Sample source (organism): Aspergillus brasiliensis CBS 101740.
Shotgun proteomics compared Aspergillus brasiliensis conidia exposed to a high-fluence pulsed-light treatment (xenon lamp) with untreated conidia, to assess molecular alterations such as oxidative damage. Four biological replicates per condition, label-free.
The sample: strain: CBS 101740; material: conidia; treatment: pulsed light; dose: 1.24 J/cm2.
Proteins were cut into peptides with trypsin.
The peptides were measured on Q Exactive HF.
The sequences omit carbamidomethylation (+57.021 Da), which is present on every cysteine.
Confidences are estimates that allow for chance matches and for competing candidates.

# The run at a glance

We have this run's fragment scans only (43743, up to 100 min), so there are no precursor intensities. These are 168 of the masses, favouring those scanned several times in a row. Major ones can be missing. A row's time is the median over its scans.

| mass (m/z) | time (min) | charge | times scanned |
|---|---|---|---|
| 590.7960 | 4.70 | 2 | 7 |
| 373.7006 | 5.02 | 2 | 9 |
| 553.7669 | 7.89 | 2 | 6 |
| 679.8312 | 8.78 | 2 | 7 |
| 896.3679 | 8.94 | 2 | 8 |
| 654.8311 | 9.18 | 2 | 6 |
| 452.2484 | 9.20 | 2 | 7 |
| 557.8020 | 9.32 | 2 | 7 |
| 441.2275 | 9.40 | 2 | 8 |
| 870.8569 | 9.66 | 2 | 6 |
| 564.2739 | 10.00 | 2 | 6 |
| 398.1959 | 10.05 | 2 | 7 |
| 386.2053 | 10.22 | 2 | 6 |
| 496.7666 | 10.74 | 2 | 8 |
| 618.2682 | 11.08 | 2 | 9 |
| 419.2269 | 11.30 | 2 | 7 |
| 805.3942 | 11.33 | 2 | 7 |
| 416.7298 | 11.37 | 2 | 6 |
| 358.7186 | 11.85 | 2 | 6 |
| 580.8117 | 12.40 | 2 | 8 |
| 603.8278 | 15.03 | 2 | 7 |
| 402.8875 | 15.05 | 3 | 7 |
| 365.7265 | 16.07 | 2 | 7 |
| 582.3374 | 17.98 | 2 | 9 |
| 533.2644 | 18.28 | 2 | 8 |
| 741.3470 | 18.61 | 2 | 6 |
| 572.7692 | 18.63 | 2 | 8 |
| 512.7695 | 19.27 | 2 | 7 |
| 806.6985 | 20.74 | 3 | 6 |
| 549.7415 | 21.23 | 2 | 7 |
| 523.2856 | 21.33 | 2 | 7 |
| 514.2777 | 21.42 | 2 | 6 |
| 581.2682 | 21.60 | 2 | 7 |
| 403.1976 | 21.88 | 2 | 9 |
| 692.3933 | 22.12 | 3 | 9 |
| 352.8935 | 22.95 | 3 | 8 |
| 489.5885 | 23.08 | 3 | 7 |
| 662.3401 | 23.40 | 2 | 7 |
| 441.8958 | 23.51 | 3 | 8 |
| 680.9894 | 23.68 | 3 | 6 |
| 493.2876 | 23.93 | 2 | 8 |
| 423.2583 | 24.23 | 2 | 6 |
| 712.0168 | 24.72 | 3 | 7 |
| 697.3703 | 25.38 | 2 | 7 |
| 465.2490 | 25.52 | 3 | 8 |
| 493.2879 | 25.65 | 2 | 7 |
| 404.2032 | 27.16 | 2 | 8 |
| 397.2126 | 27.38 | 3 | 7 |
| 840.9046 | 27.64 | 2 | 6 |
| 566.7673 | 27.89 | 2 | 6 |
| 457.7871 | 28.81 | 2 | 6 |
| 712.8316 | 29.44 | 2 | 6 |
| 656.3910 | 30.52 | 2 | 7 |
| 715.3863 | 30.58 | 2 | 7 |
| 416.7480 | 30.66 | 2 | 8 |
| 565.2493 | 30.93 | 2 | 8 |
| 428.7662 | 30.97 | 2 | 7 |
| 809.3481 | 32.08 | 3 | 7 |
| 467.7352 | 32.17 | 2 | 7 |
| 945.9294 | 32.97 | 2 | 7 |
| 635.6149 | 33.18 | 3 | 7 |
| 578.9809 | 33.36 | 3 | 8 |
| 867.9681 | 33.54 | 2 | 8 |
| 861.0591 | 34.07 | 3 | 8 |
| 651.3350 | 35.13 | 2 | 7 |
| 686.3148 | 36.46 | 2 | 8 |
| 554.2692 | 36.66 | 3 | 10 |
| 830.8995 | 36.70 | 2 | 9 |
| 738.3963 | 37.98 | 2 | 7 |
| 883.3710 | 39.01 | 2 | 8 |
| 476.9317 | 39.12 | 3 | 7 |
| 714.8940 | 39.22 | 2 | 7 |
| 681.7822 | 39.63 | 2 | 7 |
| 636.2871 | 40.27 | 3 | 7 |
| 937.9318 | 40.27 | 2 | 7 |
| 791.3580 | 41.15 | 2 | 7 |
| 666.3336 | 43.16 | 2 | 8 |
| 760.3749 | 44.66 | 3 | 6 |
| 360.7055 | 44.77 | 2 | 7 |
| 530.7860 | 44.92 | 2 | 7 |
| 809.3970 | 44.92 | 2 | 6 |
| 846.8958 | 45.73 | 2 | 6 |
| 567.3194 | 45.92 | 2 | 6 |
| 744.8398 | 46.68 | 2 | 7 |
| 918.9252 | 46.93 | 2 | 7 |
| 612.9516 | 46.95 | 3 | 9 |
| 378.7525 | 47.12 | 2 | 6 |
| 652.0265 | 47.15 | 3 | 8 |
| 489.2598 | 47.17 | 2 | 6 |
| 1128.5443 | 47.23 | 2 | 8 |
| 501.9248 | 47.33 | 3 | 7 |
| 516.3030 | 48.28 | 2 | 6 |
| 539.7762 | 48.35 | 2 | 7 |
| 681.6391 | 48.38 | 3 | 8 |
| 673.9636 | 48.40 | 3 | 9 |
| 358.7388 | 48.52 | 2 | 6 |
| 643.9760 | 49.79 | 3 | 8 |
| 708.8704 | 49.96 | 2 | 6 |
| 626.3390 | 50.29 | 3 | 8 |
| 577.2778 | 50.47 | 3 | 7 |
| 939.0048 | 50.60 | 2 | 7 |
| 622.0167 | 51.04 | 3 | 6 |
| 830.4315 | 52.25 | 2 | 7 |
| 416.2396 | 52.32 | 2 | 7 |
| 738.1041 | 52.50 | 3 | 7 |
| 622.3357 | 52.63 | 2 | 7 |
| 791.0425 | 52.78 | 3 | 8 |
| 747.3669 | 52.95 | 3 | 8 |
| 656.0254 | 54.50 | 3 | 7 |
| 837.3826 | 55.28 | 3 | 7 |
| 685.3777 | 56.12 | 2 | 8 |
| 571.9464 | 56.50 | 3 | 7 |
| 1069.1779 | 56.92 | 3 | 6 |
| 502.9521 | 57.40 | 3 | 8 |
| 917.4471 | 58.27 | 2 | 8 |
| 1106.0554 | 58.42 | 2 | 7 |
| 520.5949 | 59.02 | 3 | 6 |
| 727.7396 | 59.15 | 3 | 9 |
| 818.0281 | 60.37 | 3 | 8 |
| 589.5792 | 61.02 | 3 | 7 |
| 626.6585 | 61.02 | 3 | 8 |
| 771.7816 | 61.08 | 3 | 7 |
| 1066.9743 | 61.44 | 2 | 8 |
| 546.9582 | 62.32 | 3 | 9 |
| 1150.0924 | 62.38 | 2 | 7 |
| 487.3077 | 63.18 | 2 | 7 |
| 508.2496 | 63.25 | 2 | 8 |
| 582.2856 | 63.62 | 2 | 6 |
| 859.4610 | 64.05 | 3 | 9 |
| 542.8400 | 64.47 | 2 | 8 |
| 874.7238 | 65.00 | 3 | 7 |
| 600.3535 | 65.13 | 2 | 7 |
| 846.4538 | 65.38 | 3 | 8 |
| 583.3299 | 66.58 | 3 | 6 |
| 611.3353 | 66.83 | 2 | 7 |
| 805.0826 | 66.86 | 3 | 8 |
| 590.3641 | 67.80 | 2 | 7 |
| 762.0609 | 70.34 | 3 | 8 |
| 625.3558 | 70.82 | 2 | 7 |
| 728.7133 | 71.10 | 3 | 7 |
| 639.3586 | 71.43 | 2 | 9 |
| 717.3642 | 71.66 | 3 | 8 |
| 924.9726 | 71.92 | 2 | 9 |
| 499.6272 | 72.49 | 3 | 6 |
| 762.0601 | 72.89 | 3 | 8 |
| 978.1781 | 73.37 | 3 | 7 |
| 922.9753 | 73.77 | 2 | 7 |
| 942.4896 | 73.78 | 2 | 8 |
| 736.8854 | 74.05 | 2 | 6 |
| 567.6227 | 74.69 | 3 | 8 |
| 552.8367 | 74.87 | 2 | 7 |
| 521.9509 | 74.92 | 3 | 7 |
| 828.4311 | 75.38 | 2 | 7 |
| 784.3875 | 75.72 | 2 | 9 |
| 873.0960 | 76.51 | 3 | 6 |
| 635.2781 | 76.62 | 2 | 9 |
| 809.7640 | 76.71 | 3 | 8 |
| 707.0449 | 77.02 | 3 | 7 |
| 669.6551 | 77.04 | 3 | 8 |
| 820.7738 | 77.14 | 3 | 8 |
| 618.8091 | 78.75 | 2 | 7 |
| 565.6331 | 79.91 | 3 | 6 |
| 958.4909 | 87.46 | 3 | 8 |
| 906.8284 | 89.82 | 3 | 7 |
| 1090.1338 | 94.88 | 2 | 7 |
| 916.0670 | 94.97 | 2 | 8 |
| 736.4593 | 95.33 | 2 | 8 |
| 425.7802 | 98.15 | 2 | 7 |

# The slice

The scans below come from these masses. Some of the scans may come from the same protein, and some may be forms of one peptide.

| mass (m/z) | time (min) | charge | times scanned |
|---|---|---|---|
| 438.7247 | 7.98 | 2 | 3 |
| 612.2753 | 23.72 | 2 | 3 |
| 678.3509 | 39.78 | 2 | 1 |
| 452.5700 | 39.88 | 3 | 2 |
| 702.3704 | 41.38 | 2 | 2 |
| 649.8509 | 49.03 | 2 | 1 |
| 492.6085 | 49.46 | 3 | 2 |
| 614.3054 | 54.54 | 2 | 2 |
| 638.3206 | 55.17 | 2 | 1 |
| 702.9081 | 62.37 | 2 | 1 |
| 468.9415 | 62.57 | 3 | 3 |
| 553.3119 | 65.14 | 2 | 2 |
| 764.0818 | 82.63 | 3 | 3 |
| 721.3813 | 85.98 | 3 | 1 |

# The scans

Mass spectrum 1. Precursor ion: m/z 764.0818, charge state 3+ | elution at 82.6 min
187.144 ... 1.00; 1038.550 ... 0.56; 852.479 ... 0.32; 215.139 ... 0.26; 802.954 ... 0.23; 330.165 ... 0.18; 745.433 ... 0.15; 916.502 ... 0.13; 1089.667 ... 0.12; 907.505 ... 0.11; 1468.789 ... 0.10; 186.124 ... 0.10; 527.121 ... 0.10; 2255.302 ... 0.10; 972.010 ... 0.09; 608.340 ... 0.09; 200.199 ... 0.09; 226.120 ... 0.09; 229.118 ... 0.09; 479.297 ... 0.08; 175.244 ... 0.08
Candidate: TLDEQVDATLDRLLVEFGKK, high
Protein: Transaldolase (ASPBRDRAFT_175619, A0A1L9ULK4)
Annotated peaks:
  186.124 GK internal
  187.144 a(2)
  215.139 b(2)
  229.118 LD internal
  330.165 b(3)
  479.297 y(4)
  608.340 y(5)
  745.433 y(13)^2+
  802.954 y(14)^2+
  852.479 y(15)^2+
  907.505 y(16)-H2O^2+
  916.502 y(16)^2+
  1038.550 y(18)^2+
  1089.667 y(9)

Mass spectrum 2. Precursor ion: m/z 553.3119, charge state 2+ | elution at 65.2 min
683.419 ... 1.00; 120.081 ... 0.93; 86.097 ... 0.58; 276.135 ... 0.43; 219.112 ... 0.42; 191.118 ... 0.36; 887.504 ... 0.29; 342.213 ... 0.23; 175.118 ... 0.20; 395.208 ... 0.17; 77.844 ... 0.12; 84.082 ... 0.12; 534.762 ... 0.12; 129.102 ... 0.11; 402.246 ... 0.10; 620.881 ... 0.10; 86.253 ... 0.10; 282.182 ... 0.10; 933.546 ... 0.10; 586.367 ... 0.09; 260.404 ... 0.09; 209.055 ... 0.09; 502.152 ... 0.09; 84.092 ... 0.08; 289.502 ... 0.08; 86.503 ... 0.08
Candidate: not identified

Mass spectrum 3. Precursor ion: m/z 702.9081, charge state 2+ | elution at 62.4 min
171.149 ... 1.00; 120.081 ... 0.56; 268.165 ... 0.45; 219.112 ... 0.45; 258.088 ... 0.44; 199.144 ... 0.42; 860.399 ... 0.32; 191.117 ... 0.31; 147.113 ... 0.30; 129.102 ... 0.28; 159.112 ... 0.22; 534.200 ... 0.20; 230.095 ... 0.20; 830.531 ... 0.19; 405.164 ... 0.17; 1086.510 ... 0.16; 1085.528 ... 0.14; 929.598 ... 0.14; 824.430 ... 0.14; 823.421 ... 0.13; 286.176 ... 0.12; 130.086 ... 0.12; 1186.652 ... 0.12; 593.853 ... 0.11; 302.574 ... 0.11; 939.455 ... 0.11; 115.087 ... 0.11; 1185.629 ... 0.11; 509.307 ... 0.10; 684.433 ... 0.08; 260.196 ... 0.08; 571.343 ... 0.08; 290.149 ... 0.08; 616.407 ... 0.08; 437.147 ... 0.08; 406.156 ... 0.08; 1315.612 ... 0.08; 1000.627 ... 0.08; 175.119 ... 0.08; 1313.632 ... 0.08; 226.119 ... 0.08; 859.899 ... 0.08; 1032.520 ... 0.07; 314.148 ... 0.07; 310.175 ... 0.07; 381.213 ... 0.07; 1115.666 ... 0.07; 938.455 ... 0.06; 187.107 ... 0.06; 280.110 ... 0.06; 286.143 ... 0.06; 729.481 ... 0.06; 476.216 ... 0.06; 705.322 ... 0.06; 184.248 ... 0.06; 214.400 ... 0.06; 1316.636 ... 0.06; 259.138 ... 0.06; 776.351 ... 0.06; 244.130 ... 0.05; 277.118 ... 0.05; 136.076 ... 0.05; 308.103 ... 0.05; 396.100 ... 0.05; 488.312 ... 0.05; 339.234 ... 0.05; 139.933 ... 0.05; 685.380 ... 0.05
Candidate: FAADAVTLKDILK, very high
Protein: Transaldolase (ASPBRDRAFT_175619, A0A1L9ULK4)
Annotated peaks:
  120.081 imm. F
  129.102 y(1)-H2O
  130.086 y(1)-NH3
  147.113 y(1)
  191.117 a(2)
  219.112 b(2)
  260.196 y(2)
  290.149 b(3)
  476.216 b(5)
  488.312 y(4)
  593.853 y(11)^2+
  616.407 y(5)
  729.481 y(6)
  830.531 y(7)
  929.598 y(8)
  1000.627 y(9)
  1032.520 b(10)
  1115.666 y(10)
Probable second peptide in the scan: VVSVPCFEVFDAQDKAYK, 3+, precursor 701.35. Ions: b(2) 199.144, b(3) 286.176, y(2) 310.175, y(3) 381.213, y(4) 509.307, y(8) 938.455, y(9) 1085.528, y(11) 1313.632

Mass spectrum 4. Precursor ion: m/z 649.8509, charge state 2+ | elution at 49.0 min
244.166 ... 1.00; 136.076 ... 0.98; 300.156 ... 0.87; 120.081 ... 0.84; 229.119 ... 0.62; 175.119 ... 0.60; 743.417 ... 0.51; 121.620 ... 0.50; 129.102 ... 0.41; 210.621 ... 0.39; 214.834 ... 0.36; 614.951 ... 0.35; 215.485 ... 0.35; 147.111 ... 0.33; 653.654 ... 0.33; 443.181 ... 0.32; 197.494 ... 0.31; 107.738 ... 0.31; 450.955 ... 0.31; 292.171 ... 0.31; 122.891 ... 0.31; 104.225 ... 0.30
Candidate: LDAANAASLDIPK, high
Protein: Transaldolase (ASPBRDRAFT_175619, A0A1L9ULK4)
Annotated peaks:
  129.102 y(1)-H2O
  147.111 y(1)
  229.119 b(2)
  244.166 y(2)
  300.156 b(3)

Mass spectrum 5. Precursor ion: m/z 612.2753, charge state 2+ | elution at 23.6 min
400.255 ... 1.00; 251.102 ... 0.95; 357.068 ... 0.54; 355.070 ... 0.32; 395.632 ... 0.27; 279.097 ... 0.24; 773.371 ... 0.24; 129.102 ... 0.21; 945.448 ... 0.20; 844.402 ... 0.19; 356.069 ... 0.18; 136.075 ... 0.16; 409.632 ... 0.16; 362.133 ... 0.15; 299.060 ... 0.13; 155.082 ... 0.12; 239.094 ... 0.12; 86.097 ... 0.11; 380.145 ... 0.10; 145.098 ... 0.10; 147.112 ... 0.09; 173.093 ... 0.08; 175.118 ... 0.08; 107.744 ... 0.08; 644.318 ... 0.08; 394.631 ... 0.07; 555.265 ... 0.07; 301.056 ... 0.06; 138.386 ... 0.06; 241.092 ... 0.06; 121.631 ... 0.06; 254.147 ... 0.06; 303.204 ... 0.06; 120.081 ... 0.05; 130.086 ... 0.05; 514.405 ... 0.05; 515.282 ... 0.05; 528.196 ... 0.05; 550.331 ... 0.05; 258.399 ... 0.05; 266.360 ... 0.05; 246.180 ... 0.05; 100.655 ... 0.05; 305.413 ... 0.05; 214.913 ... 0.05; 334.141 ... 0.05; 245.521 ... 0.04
Candidate: DYTAEEDPGVK, very high
Protein: Transaldolase (ASPBRDRAFT_175619, A0A1L9ULK4)
Annotated peaks:
  129.102 y(1)-H2O
  130.086 y(1)-NH3
  136.075 imm. Y
  145.098 TA-CO internal
  147.112 y(1)
  155.082 PG internal
  173.093 TA internal
  246.180 y(2)
  251.102 a(2)
  254.147 PGV internal
  279.097 b(2)
  303.204 y(3)
  362.133 b(3)-H2O
  380.145 b(3)
  400.255 y(4)
  515.282 y(5)
  644.318 y(6)
  773.371 y(7)
  844.402 y(8)
  945.448 y(9)

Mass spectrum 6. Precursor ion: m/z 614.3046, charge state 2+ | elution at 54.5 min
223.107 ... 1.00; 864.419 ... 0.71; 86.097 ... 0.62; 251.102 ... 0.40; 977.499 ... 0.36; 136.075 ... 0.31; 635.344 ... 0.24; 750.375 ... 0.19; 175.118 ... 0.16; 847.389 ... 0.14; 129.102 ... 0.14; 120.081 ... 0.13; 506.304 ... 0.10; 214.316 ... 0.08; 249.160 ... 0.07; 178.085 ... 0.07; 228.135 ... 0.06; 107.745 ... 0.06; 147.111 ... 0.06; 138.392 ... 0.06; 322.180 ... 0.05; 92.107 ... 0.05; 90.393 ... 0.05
Candidate: SYINDEALFR, very high
Protein: Transaldolase (ASPBRDRAFT_175619, A0A1L9ULK4)
Annotated peaks:
  86.097 imm. L/I
  120.081 imm. F
  136.075 imm. Y
  175.118 y(1)
  223.107 a(2)
  228.135 IN internal
  251.102 b(2)
  506.304 y(4)
  635.344 y(5)
  750.375 y(6)
  847.389 y(7)-NH3
  864.419 y(7)
  977.499 y(8)

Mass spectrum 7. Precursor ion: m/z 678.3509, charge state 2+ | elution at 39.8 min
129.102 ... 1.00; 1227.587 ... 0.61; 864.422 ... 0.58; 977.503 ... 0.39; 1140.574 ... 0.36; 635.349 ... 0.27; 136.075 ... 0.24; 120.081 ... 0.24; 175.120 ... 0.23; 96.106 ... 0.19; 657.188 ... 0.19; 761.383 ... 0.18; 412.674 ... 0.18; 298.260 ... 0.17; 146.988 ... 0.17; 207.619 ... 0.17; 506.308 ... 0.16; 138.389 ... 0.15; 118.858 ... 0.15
Compared with scan 6, the neutral mass is about 128.09 Da heavier. The peaks in common include scan 6's y(1), y(4), y(5), y(7) and y(8).
Candidate: KSYINDEALFR, very high
Protein: Transaldolase (ASPBRDRAFT_175619, A0A1L9ULK4)
Annotated peaks:
  120.081 imm. F
  136.075 imm. Y
  175.120 y(1)
  506.308 y(4)
  635.349 y(5)
  864.422 y(7)
  977.503 y(8)
  1140.574 y(9)
  1227.587 y(10)

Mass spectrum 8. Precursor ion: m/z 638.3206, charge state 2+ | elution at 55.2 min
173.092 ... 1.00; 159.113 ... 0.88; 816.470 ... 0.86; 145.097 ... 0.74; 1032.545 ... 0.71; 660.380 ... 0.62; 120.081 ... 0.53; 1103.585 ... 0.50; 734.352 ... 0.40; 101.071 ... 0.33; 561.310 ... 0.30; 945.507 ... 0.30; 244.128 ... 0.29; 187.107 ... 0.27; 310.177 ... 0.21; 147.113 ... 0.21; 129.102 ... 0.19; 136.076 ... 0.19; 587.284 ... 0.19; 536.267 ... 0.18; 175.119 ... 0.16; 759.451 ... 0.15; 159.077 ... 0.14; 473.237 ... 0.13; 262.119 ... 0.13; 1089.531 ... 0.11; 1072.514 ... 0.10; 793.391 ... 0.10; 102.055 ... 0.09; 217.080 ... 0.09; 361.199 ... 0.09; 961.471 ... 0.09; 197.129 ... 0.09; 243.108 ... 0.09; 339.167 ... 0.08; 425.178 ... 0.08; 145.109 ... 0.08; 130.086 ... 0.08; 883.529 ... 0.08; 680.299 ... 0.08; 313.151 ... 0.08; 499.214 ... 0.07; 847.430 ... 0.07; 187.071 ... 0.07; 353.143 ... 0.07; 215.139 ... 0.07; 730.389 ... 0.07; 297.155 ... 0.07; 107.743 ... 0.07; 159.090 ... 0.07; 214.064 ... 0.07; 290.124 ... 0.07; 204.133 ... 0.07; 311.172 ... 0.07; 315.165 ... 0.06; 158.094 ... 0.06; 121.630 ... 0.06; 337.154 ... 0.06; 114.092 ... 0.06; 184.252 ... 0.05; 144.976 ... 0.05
Candidate: SVQNIFNYYK, very high
Protein: Transaldolase (ASPBRDRAFT_175619, A0A1L9ULK4)
Annotated peaks:
  101.071 imm. Q
  120.081 imm. F
  129.102 y(1)-H2O
  130.086 y(1)-NH3
  136.076 imm. Y
  147.113 y(1)
  159.113 a(2)
  187.107 b(2)
  297.155 b(3)-H2O
  310.177 y(2)
  315.165 b(3)
  425.178 FNY internal
  473.237 y(3)
  587.284 y(4)
  734.352 y(5)
  847.430 y(6)
  961.471 y(7)
  1072.514 y(8)-NH3
  1089.531 y(8)
Probable second peptide in the scan: TAASEGVVSLWR, 2+, precursor 638.34. Ions: b(2) 173.092, y(1) 175.119, b(3) 244.128, y(2) 361.199, y(4) 561.310, y(5) 660.380, y(6) 759.451, y(7) 816.470, y(8) 945.507, y(9) 1032.545, y(10) 1103.585

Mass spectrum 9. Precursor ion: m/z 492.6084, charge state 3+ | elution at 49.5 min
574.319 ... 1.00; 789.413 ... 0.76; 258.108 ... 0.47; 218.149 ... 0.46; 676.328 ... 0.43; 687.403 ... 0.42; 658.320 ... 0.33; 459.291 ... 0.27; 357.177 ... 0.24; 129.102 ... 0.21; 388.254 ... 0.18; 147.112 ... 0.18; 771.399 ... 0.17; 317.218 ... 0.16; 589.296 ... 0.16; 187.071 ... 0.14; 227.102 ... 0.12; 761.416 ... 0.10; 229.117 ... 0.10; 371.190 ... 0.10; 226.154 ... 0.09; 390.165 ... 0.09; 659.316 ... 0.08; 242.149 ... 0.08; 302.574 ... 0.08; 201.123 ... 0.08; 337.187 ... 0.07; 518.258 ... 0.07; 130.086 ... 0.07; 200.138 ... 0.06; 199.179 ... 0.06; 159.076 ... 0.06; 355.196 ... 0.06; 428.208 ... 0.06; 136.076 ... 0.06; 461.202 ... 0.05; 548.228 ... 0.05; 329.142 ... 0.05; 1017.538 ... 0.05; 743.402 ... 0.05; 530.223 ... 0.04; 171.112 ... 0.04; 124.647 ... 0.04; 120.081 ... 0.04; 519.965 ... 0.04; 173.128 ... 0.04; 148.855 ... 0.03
Candidate: KPEYASLIDAAVAK, very high
Protein: Transaldolase (ASPBRDRAFT_175619, A0A1L9ULK4)
Annotated peaks:
  129.102 y(1)-H2O
  130.086 y(1)-NH3
  136.076 imm. Y
  147.112 y(1)
  159.076 AS internal
  171.112 AV internal
  187.071 DA internal
  200.138 y(2)-H2O
  201.123 y(2)-NH3
  218.149 y(2)
  226.154 b(2)
  227.102 PE internal
  229.117 ID internal
  242.149 AAV internal
  258.108 DAA internal
  317.218 y(3)
  337.187 b(3)-H2O
  355.196 b(3)
  357.177 DAAV internal
  371.190 IDAA internal
  388.254 y(4)
  390.165 PEY internal
  459.291 y(5)
  461.202 PEYA internal
  518.258 b(4)
  574.319 y(6)
  589.296 b(5)
  658.320 b(6)-H2O
  676.328 b(6)
  687.403 y(7)
  761.416 a(7)
  771.399 b(7)-H2O
  789.413 b(7)

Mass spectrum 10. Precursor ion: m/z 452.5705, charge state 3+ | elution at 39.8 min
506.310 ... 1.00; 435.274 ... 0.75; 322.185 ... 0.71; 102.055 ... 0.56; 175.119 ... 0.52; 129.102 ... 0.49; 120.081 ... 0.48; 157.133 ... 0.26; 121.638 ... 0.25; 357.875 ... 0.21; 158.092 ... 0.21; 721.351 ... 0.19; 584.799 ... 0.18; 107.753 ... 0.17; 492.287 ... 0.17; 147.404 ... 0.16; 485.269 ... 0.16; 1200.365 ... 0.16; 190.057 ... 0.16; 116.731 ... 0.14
Candidate: KSYINDEALFR, very high
Protein: Transaldolase (ASPBRDRAFT_175619, A0A1L9ULK4)
Annotated peaks:
  102.055 imm. E
  120.081 imm. F
  158.092 y(1)-NH3
  175.119 y(1)
  322.185 y(2)
  435.274 y(3)
  492.287 b(4)
  506.310 y(4)
  721.351 b(6)

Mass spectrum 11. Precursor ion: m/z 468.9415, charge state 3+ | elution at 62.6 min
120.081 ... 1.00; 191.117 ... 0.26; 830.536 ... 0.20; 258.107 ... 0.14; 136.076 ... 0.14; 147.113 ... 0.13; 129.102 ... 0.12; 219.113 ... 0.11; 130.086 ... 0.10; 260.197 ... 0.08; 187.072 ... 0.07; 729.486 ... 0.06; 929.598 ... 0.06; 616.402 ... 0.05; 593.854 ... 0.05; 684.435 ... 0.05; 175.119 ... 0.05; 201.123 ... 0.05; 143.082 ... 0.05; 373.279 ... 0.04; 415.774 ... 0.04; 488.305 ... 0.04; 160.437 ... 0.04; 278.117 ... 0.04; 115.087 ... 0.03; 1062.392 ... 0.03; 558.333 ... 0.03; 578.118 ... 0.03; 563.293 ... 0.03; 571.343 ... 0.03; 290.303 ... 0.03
Same neutral mass as scan 3, at another charge and at about the same time. Recurring here: that scan's y(1), y(2), y(4), y(5), y(6), y(7), y(8) and y(11)^2+.
Candidate: FAADAVTLKDILK, very high
Protein: Transaldolase (ASPBRDRAFT_175619, A0A1L9ULK4)
Annotated peaks:
  115.087 AA-CO internal
  120.081 imm. F
  129.102 y(1)-H2O
  130.086 y(1)-NH3
  143.082 AA internal
  147.113 y(1)
  187.072 AD internal
  191.117 a(2)
  201.123 VT internal
  219.113 b(2)
  258.107 AAD internal
  260.197 y(2)
  373.279 y(3)
  415.774 y(7)^2+
  488.305 y(4)
  558.333 y(10)^2+
  593.854 y(11)^2+
  616.402 y(5)
  729.486 y(6)
  830.536 y(7)
  929.598 y(8)

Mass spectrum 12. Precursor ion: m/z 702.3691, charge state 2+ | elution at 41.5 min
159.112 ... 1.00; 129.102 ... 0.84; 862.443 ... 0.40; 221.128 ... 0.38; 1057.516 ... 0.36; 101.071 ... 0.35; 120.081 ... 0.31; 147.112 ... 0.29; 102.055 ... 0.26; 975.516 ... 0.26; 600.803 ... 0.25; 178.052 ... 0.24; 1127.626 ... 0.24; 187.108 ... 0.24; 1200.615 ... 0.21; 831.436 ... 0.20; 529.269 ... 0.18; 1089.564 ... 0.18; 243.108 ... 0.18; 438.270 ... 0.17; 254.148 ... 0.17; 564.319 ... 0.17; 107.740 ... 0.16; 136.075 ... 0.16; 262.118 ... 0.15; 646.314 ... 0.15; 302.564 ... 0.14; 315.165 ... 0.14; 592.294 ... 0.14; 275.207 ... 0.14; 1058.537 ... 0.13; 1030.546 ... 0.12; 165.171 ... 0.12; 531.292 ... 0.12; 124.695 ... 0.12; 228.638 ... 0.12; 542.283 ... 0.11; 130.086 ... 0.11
Against scan 8, the neutral mass is about 128.10 Da heavier. The peaks in common include that scan's b(2), b(3) and y(1). Shifted by that mass: that scan's y(2) to 438.270 (y(3) here), y(5) to 862.443 (y(6) here), y(6) to 975.516 (y(7) here), y(7) to 1089.564 (y(8) here).
Candidate: SVQNIFNYYKK, very high
Protein: Transaldolase (ASPBRDRAFT_175619, A0A1L9ULK4)
Annotated peaks:
  101.071 imm. Q
  120.081 imm. F
  129.102 y(1)-H2O
  130.086 y(1)-NH3
  136.075 imm. Y
  147.112 y(1)
  159.112 a(2)
  187.108 b(2)
  243.108 QN internal
  262.118 FN internal
  275.207 y(2)
  315.165 b(3)
  438.270 y(3)
  600.803 y(9)-NH3^2+
  862.443 y(6)
  975.516 y(7)
  1089.564 y(8)

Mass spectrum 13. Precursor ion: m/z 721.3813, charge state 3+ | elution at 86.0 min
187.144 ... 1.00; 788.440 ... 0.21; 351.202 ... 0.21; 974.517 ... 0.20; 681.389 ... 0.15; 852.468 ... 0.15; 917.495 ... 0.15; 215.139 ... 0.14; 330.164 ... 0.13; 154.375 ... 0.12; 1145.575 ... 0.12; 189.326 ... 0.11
Relative to scan 1, the neutral mass is about 128.10 Da lighter. Shared peaks include scan 1's b(2) and b(3). Shifted by that mass, divided by the ion's charge: scan 1's y(4) to 351.202 (y(3) here), y(13)^2+ to 681.389 (y(12)^2+ here), y(15)^2+ to 788.440 (y(14)^2+ here), y(16)^2+ to 852.468 (y(15)^2+ here).
Candidate: TLDEQVDATLDRLLVEFGK, high
Protein: Transaldolase (ASPBRDRAFT_175619, A0A1L9ULK4)
Annotated peaks:
  187.144 a(2)
  215.139 b(2)
  330.164 b(3)
  351.202 y(3)
  681.389 y(12)^2+
  788.440 y(14)^2+
  852.468 y(15)^2+

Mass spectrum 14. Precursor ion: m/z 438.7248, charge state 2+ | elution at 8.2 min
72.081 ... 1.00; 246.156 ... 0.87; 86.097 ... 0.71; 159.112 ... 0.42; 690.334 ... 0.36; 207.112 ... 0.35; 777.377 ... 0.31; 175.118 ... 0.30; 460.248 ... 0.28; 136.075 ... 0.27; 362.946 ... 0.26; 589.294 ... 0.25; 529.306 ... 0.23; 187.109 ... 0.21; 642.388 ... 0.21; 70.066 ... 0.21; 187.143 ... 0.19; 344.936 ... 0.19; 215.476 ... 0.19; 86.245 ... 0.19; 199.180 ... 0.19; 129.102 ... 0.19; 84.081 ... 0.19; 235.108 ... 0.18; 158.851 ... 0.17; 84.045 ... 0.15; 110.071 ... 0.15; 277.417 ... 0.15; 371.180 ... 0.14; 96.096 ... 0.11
Candidate: VSTEVDAR, very high
Protein: Transaldolase (ASPBRDRAFT_175619, A0A1L9ULK4)
Annotated peaks:
  72.081 imm. V
  84.045 imm. E-H2O
  159.112 a(2)
  175.118 y(1)
  187.109 b(2)
  246.156 y(2)
  460.248 y(4)
  589.294 y(5)
  690.334 y(6)
  777.377 y(7)

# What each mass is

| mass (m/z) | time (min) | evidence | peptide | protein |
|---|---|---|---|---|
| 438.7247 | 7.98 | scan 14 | VSTEVDAR | Transaldolase (A0A1L9ULK4) |
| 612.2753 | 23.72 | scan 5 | DYTAEEDPGVK | Transaldolase (A0A1L9ULK4) |
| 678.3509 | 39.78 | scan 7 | KSYINDEALFR | Transaldolase (A0A1L9ULK4) |
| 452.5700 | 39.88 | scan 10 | KSYINDEALFR | Transaldolase (A0A1L9ULK4) |
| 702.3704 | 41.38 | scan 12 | SVQNIFNYYKK | Transaldolase (A0A1L9ULK4) |
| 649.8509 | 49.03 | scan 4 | LDAANAASLDIPK | Transaldolase (A0A1L9ULK4) |
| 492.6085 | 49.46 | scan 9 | KPEYASLIDAAVAK | Transaldolase (A0A1L9ULK4) |
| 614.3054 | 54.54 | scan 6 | SYINDEALFR | Transaldolase (A0A1L9ULK4) |
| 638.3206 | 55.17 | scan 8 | SVQNIFNYYK | Transaldolase (A0A1L9ULK4) |
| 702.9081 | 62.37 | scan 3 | FAADAVTLKDILK | Transaldolase (A0A1L9ULK4) |
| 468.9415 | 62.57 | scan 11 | FAADAVTLKDILK | Transaldolase (A0A1L9ULK4) |
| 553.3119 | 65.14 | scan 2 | unknown | - |
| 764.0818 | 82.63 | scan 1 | TLDEQVDATLDRLLVEFGKK | Transaldolase (A0A1L9ULK4) |
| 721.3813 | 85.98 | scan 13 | TLDEQVDATLDRLLVEFGK | Transaldolase (A0A1L9ULK4) |

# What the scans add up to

- Scans 1, 3, 4, 5, 6, 7, 8, 9, 10, 11, 12, 13 and 14: 11 peptides of Transaldolase (ASPBRDRAFT_175619, A0A1L9ULK4). These scans cover residues 46-59, 66-85, 94-101, 195-216, 264-287 and 307-319 of its 324 residues.